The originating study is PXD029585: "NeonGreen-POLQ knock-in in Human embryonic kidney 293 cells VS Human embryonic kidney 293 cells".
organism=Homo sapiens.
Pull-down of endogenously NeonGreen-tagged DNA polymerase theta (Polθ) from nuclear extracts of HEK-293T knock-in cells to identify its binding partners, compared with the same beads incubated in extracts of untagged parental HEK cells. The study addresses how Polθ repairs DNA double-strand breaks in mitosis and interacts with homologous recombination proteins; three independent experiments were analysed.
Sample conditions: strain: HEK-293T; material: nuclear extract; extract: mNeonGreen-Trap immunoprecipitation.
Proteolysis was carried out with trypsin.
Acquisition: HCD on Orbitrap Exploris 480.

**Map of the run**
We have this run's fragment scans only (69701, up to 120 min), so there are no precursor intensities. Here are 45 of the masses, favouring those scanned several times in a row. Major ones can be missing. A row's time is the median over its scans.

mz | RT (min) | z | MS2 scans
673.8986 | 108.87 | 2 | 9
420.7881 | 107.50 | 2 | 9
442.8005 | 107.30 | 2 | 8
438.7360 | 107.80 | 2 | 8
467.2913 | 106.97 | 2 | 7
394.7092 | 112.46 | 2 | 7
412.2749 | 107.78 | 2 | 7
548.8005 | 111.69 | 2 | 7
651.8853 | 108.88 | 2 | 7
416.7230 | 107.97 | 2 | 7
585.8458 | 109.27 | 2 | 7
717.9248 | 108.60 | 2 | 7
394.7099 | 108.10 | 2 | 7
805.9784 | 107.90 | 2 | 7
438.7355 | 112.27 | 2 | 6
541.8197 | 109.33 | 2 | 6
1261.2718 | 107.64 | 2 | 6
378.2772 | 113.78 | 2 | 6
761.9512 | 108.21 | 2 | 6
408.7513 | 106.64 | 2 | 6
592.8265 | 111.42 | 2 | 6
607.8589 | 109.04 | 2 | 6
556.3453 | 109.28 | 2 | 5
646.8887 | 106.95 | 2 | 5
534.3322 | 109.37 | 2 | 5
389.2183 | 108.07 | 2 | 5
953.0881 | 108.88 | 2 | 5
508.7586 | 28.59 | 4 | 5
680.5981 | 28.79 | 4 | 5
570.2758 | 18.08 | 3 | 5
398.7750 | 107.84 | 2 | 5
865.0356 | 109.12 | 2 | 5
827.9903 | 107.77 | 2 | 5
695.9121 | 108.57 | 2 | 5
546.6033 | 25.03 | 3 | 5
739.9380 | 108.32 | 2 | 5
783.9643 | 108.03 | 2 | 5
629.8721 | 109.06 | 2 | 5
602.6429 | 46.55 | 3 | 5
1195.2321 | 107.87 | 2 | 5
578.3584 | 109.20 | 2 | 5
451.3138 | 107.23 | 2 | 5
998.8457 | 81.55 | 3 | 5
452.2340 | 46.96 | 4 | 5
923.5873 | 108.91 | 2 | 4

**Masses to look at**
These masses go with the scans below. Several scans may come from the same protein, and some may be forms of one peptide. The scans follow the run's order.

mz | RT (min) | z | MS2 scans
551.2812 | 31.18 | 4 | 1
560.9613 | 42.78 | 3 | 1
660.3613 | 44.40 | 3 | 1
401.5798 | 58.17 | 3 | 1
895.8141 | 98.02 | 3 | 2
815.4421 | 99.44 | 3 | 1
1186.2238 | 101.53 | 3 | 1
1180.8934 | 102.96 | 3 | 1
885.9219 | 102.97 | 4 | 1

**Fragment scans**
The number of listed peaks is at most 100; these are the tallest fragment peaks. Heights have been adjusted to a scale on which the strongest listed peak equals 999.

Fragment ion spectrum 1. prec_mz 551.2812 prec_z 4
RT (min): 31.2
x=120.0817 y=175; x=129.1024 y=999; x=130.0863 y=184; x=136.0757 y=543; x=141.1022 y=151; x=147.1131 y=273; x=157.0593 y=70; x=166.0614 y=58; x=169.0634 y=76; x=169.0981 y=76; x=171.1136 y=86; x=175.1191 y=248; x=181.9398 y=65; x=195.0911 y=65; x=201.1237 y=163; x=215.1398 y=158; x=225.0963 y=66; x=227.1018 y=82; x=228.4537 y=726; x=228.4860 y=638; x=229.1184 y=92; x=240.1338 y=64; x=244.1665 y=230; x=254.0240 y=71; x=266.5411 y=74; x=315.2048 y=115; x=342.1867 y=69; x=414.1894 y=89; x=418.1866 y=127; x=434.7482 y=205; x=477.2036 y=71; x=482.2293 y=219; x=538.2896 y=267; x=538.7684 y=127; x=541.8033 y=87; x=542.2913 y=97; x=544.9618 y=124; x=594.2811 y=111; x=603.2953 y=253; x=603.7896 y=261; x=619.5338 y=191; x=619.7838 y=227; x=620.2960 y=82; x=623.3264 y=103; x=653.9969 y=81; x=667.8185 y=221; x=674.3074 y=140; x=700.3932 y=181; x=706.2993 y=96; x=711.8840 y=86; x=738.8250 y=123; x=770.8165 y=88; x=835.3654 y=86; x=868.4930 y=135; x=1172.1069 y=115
Peak assignments: 147.1131 -> y1; 244.1665 -> y2; 315.2048 -> y3; 700.3932 -> y6; 868.4930 -> y8; 434.7482 -> y8^2; 482.2293 -> b8^2; 538.7684 -> b9^2; 603.2953 -> b10^2; 667.8185 -> b11^2; 129.1024 -> y1-H2O; 130.0863 -> y1-NH3; 342.1867 -> y6-NH3^2; 169.0981 -> b3-H2O^2; 227.1018 -> b4-NH3^2; 594.2811 -> b10-H2O^2
Top candidate: KPEDQHLDLEEPAQEKAPK
Reliability: strong
Source protein: BAH and coiled-coil domain-containing protein 1 (BAHCC1, Q9P281)

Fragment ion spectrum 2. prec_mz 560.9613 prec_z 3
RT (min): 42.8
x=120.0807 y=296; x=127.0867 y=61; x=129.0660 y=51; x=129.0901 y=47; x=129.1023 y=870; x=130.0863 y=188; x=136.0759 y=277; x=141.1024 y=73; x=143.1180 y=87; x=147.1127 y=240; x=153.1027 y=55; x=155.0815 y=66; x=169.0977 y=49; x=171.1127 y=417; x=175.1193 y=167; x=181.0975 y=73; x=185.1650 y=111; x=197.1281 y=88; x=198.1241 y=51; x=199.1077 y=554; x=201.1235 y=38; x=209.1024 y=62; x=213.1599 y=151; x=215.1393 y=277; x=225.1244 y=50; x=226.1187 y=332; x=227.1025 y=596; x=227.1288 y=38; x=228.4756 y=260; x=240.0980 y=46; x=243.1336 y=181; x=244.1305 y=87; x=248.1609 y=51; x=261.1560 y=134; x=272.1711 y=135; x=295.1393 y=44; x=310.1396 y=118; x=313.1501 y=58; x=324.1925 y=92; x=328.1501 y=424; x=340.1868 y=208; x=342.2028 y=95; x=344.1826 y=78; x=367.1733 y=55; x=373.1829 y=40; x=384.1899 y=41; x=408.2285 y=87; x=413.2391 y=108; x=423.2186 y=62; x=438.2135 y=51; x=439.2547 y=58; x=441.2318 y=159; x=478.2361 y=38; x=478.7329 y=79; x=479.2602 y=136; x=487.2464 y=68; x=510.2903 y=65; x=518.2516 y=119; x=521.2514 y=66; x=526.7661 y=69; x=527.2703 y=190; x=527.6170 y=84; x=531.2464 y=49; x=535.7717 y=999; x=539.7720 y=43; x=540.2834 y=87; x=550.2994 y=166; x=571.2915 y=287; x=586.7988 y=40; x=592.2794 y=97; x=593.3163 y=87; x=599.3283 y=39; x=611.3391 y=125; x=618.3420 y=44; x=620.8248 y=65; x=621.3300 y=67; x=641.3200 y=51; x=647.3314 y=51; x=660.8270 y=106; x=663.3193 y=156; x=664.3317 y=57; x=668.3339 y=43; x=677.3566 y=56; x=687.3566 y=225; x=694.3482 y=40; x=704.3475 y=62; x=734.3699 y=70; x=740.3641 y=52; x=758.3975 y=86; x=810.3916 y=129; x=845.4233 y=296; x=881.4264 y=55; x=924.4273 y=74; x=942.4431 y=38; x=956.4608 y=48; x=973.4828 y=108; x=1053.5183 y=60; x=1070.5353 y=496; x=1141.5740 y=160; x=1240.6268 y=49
Peak assignments: 147.1127 -> y1; 261.1560 -> y2; 408.2285 -> y3; 479.2602 -> y4; 550.2994 -> y5; 687.3566 -> y6; 344.1826 -> y6^2; 758.3975 -> y7; 845.4233 -> y8; 423.2186 -> y8^2; 973.4828 -> y9; 487.2464 -> y9^2; 1070.5353 -> y10; 535.7717 -> y10^2; 1141.5740 -> y11; 571.2915 -> y11^2; 620.8248 -> y12^2; 199.1077 -> b2; 328.1501 -> b3; 441.2318 -> b4; 611.3391 -> b6; 129.1023 -> y1-H2O; 130.0863 -> y1-NH3; 244.1305 -> y2-NH3; 956.4608 -> y9-NH3; 478.2361 -> y9-H2O^2; 478.7329 -> y9-NH3^2; 1053.5183 -> y10-NH3; 526.7661 -> y10-H2O^2; 181.0975 -> b2-H2O; 310.1396 -> b3-H2O; 171.1127 -> a2; 413.2391 -> a4; 141.1024 -> internal AP-CO; 169.0977 -> internal AP; 185.1650 -> internal IV-CO; 198.1241 -> internal PQ-CO; 209.1024 -> internal AH; 213.1599 -> internal IV; 215.1393 -> internal EI-CO; 225.1244 -> internal EI-H2O; 226.1187 -> internal PQ; 227.1025 -> internal PE; 243.1336 -> internal EI; 295.1393 -> internal PQS-H2O; 313.1501 -> internal PQS; 324.1925 -> internal EIV-H2O; 340.1868 -> internal PEI; 342.2028 -> internal EIV; 367.1733 -> internal SAHA; 384.1899 -> internal APQS; 439.2547 -> internal PEIV; 510.2903 -> internal PEIVA; 592.2794 -> internal PQSAHA; 120.0807 -> F immonium; 621.3300 -> y12^2+i
Top candidate: TPEIVAPQSAHAAFNK
Reliability: very strong
Source protein: Sphingosine-1-phosphate lyase 1 (SGPL1, O95470)

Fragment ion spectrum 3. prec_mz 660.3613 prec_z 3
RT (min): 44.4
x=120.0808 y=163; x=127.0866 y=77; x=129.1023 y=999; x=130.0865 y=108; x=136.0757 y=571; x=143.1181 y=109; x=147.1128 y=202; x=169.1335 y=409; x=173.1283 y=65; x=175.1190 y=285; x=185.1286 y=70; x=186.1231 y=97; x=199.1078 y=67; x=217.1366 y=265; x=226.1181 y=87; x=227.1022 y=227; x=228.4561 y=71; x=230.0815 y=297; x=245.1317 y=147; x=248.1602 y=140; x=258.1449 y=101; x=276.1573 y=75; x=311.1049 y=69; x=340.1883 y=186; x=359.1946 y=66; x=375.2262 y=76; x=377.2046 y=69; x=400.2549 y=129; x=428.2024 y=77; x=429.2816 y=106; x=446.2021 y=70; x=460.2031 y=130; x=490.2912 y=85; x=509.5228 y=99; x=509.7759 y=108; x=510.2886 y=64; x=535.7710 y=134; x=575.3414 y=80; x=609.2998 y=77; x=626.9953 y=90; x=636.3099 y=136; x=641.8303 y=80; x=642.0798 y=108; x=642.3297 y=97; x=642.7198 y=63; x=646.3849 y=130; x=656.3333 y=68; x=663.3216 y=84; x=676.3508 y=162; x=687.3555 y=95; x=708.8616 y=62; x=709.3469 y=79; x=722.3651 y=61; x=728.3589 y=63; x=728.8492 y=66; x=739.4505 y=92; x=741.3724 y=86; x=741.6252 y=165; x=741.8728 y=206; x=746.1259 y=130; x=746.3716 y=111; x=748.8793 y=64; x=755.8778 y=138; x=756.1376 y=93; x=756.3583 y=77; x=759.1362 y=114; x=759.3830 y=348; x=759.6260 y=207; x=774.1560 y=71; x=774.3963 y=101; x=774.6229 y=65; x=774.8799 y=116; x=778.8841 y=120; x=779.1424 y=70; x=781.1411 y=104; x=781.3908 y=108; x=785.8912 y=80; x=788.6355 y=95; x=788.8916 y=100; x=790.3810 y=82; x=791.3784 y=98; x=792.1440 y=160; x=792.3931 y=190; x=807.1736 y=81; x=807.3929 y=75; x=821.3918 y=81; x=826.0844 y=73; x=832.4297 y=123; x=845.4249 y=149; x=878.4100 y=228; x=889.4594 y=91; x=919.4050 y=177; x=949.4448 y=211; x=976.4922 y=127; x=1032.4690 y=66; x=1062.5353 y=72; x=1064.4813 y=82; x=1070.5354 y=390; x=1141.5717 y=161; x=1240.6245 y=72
Against scan 2, this peptide measures about 298.20 Da heavier. Shared peaks include scan 2's y1, y6, y8, y10, y10^2 and y11.
Peak assignments: 147.1128 -> y1; 687.3555 -> y6; 845.4249 -> y8; 1070.5354 -> y10; 535.7710 -> y10^2; 1141.5717 -> y11; 400.2549 -> b4; 129.1023 -> y1-H2O; 130.0865 -> y1-NH3; 741.3724 -> y7-NH3; 832.4297 -> y16-NH3^2; 143.1181 -> a2; 120.0808 -> F immonium
Top candidate: GIKTPEIVAPQSAHAAFNK
Reliability: strong
Source protein: Sphingosine-1-phosphate lyase 1 (SGPL1, O95470)
Probable second peptide in the scan: YM(ox)LTHQELASDGEIETK [z=3] - 248.1602 -> y2; 311.1049 -> b2; 377.2046 -> y3; 676.3508 -> y6; 791.3784 -> y7; 878.4100 -> y8; 949.4448 -> y9; 1062.5353 -> y10

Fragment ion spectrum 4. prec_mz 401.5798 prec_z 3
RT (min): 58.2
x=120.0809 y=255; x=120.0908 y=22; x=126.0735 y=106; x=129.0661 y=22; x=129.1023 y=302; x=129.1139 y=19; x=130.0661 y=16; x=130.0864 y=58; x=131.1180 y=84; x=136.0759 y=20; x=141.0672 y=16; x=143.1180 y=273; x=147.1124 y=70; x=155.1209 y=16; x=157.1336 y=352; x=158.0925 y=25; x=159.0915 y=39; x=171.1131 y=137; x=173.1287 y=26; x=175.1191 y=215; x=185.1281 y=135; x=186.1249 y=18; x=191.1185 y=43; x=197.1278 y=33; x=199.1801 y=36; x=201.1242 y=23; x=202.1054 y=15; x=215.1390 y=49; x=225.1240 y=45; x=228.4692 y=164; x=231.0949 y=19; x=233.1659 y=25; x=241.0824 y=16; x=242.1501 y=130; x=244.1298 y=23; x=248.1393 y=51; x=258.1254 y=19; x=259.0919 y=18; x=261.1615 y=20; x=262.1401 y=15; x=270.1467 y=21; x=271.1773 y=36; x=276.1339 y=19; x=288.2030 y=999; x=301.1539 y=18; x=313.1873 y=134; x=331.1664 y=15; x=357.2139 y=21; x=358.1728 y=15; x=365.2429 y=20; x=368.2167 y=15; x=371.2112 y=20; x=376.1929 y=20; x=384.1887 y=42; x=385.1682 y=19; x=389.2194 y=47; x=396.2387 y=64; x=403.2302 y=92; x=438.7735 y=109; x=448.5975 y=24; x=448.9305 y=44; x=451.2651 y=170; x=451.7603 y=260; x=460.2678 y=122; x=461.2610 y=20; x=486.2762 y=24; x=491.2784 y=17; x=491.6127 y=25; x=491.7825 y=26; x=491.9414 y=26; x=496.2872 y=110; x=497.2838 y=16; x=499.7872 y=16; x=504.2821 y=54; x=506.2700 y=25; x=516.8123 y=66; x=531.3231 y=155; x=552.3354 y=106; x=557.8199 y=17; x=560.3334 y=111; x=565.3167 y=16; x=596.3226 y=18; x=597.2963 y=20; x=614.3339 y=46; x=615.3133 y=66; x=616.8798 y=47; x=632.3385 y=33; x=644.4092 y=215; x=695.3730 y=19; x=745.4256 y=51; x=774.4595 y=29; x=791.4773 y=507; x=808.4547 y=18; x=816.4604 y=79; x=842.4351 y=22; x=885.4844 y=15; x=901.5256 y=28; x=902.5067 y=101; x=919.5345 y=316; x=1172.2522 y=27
Peak assignments: 175.1191 -> y1; 288.2030 -> y2; 403.2302 -> y3; 531.3231 -> y4; 644.4092 -> y5; 791.4773 -> y6; 396.2387 -> y6^2; 919.5345 -> y7; 460.2678 -> y7^2; 516.8123 -> y8^2; 552.3354 -> y9^2; 171.1131 -> b2; 158.0925 -> y1-NH3; 271.1773 -> y2-NH3; 774.4595 -> y6-NH3; 901.5256 -> y7-H2O; 902.5067 -> y7-NH3; 451.2651 -> y7-H2O^2; 451.7603 -> y7-NH3^2; 143.1180 -> a2; 157.1336 -> internal AI-CO; 185.1281 -> internal AI; 233.1659 -> internal FL-CO; 242.1501 -> internal IQ; 244.1298 -> internal KD; 248.1393 -> internal QF-CO; 261.1615 -> internal FL; 276.1339 -> internal QF; 313.1873 -> internal AIQ; 357.2139 -> internal LKD; 389.2194 -> internal IQF; 504.2821 -> internal FLKD; 120.0809 -> F immonium; 129.1139 -> R immonium
Top candidate: VAIQFLKDIR
Reliability: very strong
Source protein: Sphingosine-1-phosphate lyase 1 (SGPL1, O95470)

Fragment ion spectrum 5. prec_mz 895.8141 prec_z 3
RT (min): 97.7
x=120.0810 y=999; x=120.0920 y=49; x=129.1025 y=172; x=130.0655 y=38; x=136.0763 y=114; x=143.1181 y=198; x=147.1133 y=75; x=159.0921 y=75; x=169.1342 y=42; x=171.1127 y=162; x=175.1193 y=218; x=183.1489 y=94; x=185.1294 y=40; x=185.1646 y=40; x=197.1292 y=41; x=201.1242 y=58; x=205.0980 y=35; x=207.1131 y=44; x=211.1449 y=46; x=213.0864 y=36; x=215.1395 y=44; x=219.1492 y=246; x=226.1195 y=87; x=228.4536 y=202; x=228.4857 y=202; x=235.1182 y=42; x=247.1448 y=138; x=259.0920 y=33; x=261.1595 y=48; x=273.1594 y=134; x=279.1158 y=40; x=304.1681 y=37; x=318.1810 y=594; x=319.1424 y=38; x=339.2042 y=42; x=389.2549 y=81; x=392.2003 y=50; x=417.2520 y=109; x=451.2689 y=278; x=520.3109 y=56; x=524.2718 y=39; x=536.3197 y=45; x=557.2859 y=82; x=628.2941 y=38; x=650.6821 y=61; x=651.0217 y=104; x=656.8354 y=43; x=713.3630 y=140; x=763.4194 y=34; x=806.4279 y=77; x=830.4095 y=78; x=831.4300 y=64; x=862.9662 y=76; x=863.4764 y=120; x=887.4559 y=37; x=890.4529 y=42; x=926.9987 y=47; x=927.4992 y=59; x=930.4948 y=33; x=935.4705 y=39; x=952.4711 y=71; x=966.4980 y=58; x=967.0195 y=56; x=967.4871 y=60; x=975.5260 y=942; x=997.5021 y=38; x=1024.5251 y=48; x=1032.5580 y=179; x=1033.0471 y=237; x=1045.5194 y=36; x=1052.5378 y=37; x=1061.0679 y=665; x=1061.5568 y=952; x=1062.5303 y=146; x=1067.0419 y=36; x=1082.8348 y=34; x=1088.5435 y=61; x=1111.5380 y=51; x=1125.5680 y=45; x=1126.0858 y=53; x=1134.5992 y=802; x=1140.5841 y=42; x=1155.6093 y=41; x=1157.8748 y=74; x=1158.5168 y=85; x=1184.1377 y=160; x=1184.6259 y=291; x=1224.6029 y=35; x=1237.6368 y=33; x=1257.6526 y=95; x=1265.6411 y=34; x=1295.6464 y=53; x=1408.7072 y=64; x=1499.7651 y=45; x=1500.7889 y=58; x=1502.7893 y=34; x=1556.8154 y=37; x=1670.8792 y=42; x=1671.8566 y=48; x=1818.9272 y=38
Peak assignments: 175.1193 -> y1; 451.2689 -> y3; 713.3630 -> y5; 656.8354 -> y11^2; 806.4279 -> y14^2; 862.9662 -> y15^2; 926.9987 -> y16^2; 975.5260 -> y17^2; 1032.5580 -> y18^2; 1061.0679 -> y19^2; 1134.5992 -> y20^2; 1184.1377 -> y21^2; 1257.6526 -> y22^2; 171.1127 -> b2; 318.1810 -> b3; 417.2520 -> b4; 966.4980 -> y7-H2O; 1111.5380 -> y9-NH3; 1224.6029 -> y10-NH3; 1295.6464 -> y11-NH3; 1408.7072 -> y12-NH3; 967.0195 -> y17-NH3^2; 1052.5378 -> y19-NH3^2; 1125.5680 -> y20-H2O^2; 1126.0858 -> y20-NH3^2; 143.1181 -> a2; 389.2549 -> a4; 185.1294 -> internal IA; 201.1242 -> internal LS; 205.0980 -> internal FG; 219.1492 -> internal FV-CO; 226.1195 -> internal PQ; 247.1448 -> internal FV; 261.1595 -> internal IF; 304.1681 -> internal VFG; 319.1424 -> internal FGN; 339.2042 -> internal PQL; 120.0810 -> F immonium; 136.0763 -> Y immonium; 927.4992 -> y16^2+i
Top candidate: GIFVFGNPQLSVIALGSRDFDIYR selected as M+1
Reliability: very strong
Source protein: Sphingosine-1-phosphate lyase 1 (SGPL1, O95470)

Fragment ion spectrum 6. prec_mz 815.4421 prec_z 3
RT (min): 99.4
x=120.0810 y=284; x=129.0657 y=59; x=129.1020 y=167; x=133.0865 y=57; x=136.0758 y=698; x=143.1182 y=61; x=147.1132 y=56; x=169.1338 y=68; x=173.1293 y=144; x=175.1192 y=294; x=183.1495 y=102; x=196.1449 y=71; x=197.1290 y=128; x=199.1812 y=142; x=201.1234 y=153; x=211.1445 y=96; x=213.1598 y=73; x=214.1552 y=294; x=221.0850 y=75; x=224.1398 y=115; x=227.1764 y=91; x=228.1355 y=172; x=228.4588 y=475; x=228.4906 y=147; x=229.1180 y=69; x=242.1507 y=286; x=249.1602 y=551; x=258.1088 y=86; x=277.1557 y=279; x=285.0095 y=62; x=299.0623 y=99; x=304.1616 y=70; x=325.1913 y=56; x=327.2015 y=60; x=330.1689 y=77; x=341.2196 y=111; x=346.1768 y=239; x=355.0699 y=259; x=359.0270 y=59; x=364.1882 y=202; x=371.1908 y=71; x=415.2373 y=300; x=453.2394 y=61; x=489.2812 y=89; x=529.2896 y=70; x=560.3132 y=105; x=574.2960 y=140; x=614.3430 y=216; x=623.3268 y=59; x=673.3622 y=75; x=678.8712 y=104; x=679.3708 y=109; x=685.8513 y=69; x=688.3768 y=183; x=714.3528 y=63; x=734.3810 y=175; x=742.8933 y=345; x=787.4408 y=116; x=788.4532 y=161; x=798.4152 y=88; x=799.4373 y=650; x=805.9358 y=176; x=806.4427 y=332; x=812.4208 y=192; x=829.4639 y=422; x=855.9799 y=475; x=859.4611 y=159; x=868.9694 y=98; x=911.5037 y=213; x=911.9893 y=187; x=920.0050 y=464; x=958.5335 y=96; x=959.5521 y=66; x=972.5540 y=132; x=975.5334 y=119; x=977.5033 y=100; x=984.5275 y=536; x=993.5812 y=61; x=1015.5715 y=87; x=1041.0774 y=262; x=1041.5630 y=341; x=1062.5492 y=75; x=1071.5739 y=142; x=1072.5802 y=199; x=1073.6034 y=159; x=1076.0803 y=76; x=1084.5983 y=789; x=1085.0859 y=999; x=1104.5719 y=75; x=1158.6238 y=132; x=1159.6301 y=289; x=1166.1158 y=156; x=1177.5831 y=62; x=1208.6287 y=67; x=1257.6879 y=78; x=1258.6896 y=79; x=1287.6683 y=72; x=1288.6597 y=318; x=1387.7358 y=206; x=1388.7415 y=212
Peak assignments: 175.1192 -> y1; 574.2960 -> y5; 829.4639 -> y7; 415.2373 -> y7^2; 529.2896 -> y9^2; 614.3430 -> y11^2; 678.8712 -> y12^2; 742.8933 -> y13^2; 799.4373 -> y14^2; 855.9799 -> y15^2; 920.0050 -> y16^2; 1041.0774 -> y18^2; 1084.5983 -> y19^2; 1166.1158 -> y20^2; 277.1557 -> b2; 364.1882 -> b3; 734.3810 -> b6; 1288.6597 -> b11; 1387.7358 -> b12; 984.5275 -> b17^2; 911.5037 -> y16-NH3^2; 1076.0803 -> y19-NH3^2; 346.1768 -> b3-H2O; 1071.5739 -> b9-NH3; 975.5334 -> b17-H2O^2; 249.1602 -> a2; 173.1293 -> internal SL-CO; 199.1812 -> internal LL-CO; 201.1234 -> internal SL; 213.1598 -> internal VL; 214.1552 -> internal QL-CO; 227.1764 -> internal LL; 229.1180 -> internal LD; 242.1507 -> internal QL; 258.1088 -> internal EQ; 330.1689 -> internal SLE; 371.1908 -> internal LEQ; 136.0758 -> Y immonium; 679.3708 -> y12^2+i; 1388.7415 -> b12+i
Top candidate: IYSLEQLLQEAVLDVRPQSSR
Reliability: very strong
Source protein: BAH and coiled-coil domain-containing protein 1 (BAHCC1, Q9P281)

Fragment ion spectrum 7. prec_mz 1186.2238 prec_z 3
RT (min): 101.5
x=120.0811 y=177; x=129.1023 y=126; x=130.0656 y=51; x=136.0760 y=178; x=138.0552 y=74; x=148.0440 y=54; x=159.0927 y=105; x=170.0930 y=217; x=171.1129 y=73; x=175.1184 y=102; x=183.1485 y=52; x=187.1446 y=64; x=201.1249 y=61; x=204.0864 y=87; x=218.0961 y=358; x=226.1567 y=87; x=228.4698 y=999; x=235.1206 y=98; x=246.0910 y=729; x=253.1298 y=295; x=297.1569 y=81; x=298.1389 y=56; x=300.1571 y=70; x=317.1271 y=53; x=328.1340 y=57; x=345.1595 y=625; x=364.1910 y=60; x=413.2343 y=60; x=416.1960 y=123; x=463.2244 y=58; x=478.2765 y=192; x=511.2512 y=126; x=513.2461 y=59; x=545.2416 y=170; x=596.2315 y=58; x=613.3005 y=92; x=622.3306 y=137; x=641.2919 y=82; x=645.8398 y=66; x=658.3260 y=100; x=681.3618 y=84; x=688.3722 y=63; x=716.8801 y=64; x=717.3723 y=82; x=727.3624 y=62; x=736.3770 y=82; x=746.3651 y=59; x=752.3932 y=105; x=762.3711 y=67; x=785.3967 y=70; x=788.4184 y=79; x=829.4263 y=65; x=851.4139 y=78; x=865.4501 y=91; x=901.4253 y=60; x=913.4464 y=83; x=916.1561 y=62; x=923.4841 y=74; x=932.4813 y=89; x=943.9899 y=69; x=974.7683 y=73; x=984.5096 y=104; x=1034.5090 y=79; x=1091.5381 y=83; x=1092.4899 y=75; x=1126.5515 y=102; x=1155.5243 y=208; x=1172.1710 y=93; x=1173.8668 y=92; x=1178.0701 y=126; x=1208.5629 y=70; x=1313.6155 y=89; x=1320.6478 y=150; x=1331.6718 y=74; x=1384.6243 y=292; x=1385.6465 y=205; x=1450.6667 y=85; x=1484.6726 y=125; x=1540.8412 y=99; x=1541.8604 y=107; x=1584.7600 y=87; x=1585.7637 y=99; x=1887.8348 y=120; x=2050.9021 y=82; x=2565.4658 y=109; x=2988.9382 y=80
Peak assignments: 253.1298 -> y2; 478.2765 -> y4; 622.3306 -> y6; 736.3770 -> y7; 1155.5243 -> y11; 1384.6243 -> y13; 1584.7600 -> y15; 1887.8348 -> y18; 2050.9021 -> y19; 1313.6155 -> y24^2; 246.0910 -> b2; 345.1595 -> b3; 416.1960 -> b4; 545.2416 -> b5; 658.3260 -> b6; 235.1206 -> y2-H2O; 364.1910 -> y3-NH3; 1034.5090 -> y10-CH4SO; 328.1340 -> b3-NH3; 641.2919 -> b6-NH3; 913.4464 -> b9-H2O; 218.0961 -> a2; 171.1129 -> internal VA; 201.1249 -> internal LS; 226.1567 -> internal PK; 300.1571 -> internal VAE; 120.0811 -> F immonium; 136.0760 -> Y immonium; 1585.7637 -> y15+i
Top candidate: NMVAELSSVFLDSLYSTDTVTQGSQM(ox)NGSPKPH
Reliability: strong
Source protein: Sphingosine-1-phosphate lyase 1 (SGPL1, O95470)

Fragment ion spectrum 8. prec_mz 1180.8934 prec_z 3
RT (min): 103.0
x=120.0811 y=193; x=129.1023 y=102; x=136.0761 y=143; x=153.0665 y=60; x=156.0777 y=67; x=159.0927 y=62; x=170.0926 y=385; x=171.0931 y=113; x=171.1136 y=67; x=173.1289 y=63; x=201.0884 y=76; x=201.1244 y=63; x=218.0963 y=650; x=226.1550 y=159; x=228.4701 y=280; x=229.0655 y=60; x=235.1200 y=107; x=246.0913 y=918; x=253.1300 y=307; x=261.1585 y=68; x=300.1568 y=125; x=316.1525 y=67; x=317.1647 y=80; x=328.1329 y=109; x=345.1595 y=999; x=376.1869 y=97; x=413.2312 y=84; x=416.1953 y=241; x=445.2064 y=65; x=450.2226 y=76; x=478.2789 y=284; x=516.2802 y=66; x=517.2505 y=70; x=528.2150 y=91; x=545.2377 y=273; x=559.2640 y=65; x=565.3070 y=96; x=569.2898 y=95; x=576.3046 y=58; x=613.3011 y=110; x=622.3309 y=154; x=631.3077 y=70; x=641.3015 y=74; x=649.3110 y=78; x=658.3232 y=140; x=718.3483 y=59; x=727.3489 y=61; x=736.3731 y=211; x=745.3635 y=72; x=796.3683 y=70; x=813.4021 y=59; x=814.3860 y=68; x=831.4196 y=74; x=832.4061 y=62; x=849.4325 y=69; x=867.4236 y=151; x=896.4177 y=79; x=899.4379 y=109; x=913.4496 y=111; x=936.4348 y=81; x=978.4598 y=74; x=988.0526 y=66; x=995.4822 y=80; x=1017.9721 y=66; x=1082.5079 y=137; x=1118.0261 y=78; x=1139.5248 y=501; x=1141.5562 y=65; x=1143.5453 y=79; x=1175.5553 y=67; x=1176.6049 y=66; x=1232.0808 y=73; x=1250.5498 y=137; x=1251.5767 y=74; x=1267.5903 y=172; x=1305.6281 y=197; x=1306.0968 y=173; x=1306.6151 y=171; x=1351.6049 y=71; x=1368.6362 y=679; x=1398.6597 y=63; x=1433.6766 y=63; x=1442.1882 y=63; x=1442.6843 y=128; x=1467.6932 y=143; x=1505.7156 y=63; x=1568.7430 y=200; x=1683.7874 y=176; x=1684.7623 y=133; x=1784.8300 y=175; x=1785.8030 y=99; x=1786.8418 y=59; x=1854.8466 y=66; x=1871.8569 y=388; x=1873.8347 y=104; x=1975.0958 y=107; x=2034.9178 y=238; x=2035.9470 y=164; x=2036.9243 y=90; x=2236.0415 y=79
Compared with scan 7, this peptide measures about 15.99 Da lighter. Recurring here: scan 7's b3, b4, b5, b6, y2, y4, y6 and y7. Moved by the same mass: that scan's y11 to 1139.5248, y13 to 1368.6362, y15 to 1568.7430, y18 to 1871.8569, y19 to 2034.9178.
Peak assignments: 156.0777 -> y1; 253.1300 -> y2; 478.2789 -> y4; 565.3070 -> y5; 622.3309 -> y6; 736.3731 -> y7; 867.4236 -> y8; 995.4822 -> y9; 1082.5079 -> y10; 1139.5248 -> y11; 1267.5903 -> y12; 1368.6362 -> y13; 1467.6932 -> y14; 1568.7430 -> y15; 1683.7874 -> y16; 1784.8300 -> y17; 1871.8569 -> y18; 936.4348 -> y18^2; 2034.9178 -> y19; 1017.9721 -> y19^2; 1118.0261 -> y21^2; 1175.5553 -> y22^2; 1232.0808 -> y23^2; 1305.6281 -> y24^2; 1398.6597 -> y26^2; 1442.1882 -> y27^2; 246.0913 -> b2; 345.1595 -> b3; 416.1953 -> b4; 545.2377 -> b5; 658.3232 -> b6; 745.3635 -> b7; 1306.6151 -> b12; 235.1200 -> y2-H2O; 978.4598 -> y9-NH3; 1250.5498 -> y12-NH3; 1351.6049 -> y13-NH3; 1854.8466 -> y18-NH3; 1433.6766 -> y27-NH3^2; 229.0655 -> b2-NH3; 328.1329 -> b3-NH3; 528.2150 -> b5-NH3; 641.3015 -> b6-NH3; 727.3489 -> b7-H2O; 814.3860 -> b8-H2O; 913.4496 -> b9-H2O; 1684.7623 -> b32-NH3^2; 218.0963 -> a2; 317.1647 -> a3; 171.1136 -> internal VA; 173.1289 -> internal LS-CO; 201.0884 -> internal AE; 201.1244 -> internal LS; 226.1550 -> internal PK; 261.1585 -> internal FL; 300.1568 -> internal VAE; 316.1525 -> internal LDS; 376.1869 -> internal FLD; 120.0811 -> F immonium; 136.0761 -> Y immonium; 1442.6843 -> y27^2+i
Top candidate: NMVAELSSVFLDSLYSTDTVTQGSQMNGSPKPH
Reliability: very strong
Source protein: Sphingosine-1-phosphate lyase 1 (SGPL1, O95470)

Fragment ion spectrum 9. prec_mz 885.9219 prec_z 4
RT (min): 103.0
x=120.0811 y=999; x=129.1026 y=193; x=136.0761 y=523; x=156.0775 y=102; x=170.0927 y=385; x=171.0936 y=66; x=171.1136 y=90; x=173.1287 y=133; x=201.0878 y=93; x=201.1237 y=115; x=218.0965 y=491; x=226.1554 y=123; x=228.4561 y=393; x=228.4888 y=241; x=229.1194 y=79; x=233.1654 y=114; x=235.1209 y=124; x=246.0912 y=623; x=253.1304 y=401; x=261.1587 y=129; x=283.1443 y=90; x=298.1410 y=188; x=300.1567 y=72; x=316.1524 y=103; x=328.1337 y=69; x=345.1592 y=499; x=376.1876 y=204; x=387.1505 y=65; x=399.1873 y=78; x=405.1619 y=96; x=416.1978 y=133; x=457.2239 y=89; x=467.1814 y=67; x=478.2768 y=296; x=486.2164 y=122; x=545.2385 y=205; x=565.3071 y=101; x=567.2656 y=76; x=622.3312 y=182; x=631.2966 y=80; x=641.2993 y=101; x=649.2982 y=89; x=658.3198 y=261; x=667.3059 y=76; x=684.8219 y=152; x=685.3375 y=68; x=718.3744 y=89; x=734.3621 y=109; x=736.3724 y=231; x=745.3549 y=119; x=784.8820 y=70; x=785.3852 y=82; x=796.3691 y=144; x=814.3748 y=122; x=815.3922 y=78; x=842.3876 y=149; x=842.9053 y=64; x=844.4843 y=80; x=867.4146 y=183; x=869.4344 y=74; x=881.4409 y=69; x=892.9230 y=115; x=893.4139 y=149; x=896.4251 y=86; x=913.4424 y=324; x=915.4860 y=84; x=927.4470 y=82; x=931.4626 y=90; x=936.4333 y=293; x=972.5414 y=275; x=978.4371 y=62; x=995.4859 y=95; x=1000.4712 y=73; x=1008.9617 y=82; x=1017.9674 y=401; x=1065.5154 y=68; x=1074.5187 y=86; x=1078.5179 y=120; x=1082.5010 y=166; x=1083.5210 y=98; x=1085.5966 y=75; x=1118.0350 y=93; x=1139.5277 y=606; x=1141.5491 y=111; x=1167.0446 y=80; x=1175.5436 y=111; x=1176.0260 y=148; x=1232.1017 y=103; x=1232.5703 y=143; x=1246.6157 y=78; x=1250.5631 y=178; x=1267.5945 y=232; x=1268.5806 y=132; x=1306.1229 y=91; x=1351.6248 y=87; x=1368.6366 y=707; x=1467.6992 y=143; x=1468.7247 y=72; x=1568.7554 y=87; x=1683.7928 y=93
The same neutral mass as scan 8, at another charge and at about the same time. The peaks in common include scan 8's y13, y14, y15, y16, y18^2, y19^2, y21^2 and y22^2.
Peak assignments: 156.0775 -> y1; 253.1304 -> y2; 478.2768 -> y4; 565.3071 -> y5; 622.3312 -> y6; 736.3724 -> y7; 867.4146 -> y8; 995.4859 -> y9; 1082.5010 -> y10; 1139.5277 -> y11; 1267.5945 -> y12; 1368.6366 -> y13; 684.8219 -> y13^2; 1467.6992 -> y14; 734.3621 -> y14^2; 1568.7554 -> y15; 784.8820 -> y15^2; 1683.7928 -> y16; 842.3876 -> y16^2; 892.9230 -> y17^2; 936.4333 -> y18^2; 1017.9674 -> y19^2; 1074.5187 -> y20^2; 1118.0350 -> y21^2; 1175.5436 -> y22^2; 246.0912 -> b2; 345.1592 -> b3; 416.1978 -> b4; 545.2385 -> b5; 658.3198 -> b6; 745.3549 -> b7; 931.4626 -> b9; 1078.5179 -> b10; 235.1209 -> y2-H2O; 718.3744 -> y7-H2O; 978.4371 -> y9-NH3; 1250.5631 -> y12-NH3; 1351.6248 -> y13-NH3; 1008.9617 -> y19-H2O^2; 1065.5154 -> y20-H2O^2; 328.1337 -> b3-NH3; 641.2993 -> b6-NH3; 814.3748 -> b8-H2O; 913.4424 -> b9-H2O; 218.0965 -> a2; 171.1136 -> internal VA; 173.1287 -> internal LS-CO; 201.0878 -> internal AE; 201.1237 -> internal LS; 226.1554 -> internal PK; 229.1194 -> internal LD; 233.1654 -> internal FL-CO; 261.1587 -> internal FL; 298.1410 -> internal LDS-H2O; 300.1567 -> internal VAE; 316.1524 -> internal LDS; 376.1876 -> internal FLD; 405.1619 -> internal STDT; 467.1814 -> internal YSTD; 120.0811 -> F immonium; 136.0761 -> Y immonium; 785.3852 -> y15^2+i
Top candidate: NMVAELSSVFLDSLYSTDTVTQGSQMNGSPKPH
Reliability: very strong
Source protein: Sphingosine-1-phosphate lyase 1 (SGPL1, O95470)

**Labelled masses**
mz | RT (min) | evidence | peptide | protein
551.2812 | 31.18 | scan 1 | KPEDQHLDLEEPAQEKAPK | BAHCC1
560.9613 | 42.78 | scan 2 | TPEIVAPQSAHAAFNK | SGPL1
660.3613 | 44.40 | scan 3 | GIKTPEIVAPQSAHAAFNK | SGPL1
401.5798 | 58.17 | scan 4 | VAIQFLKDIR | SGPL1
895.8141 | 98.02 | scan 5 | GIFVFGNPQLSVIALGSRDFDIYR selected as M+1 | SGPL1
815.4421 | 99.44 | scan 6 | IYSLEQLLQEAVLDVRPQSSR | BAHCC1
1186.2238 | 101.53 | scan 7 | NMVAELSSVFLDSLYSTDTVTQGSQM(ox)NGSPKPH | SGPL1
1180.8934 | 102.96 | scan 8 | NMVAELSSVFLDSLYSTDTVTQGSQMNGSPKPH | SGPL1
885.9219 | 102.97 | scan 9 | NMVAELSSVFLDSLYSTDTVTQGSQMNGSPKPH | SGPL1

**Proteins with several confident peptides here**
- Scans 1 and 6: 2 peptides of BAH and coiled-coil domain-containing protein 1 (BAHCC1, Q9P281). These scans cover residues 947-965 and 1953-1973 of its 2639 residues.
- Scans 2, 3, 4, 5, 7, 8 and 9: 5 peptides of Sphingosine-1-phosphate lyase 1 (SGPL1, O95470). These scans cover residues 229-247, 439-462, 496-505 and 536-568 of its 568 residues.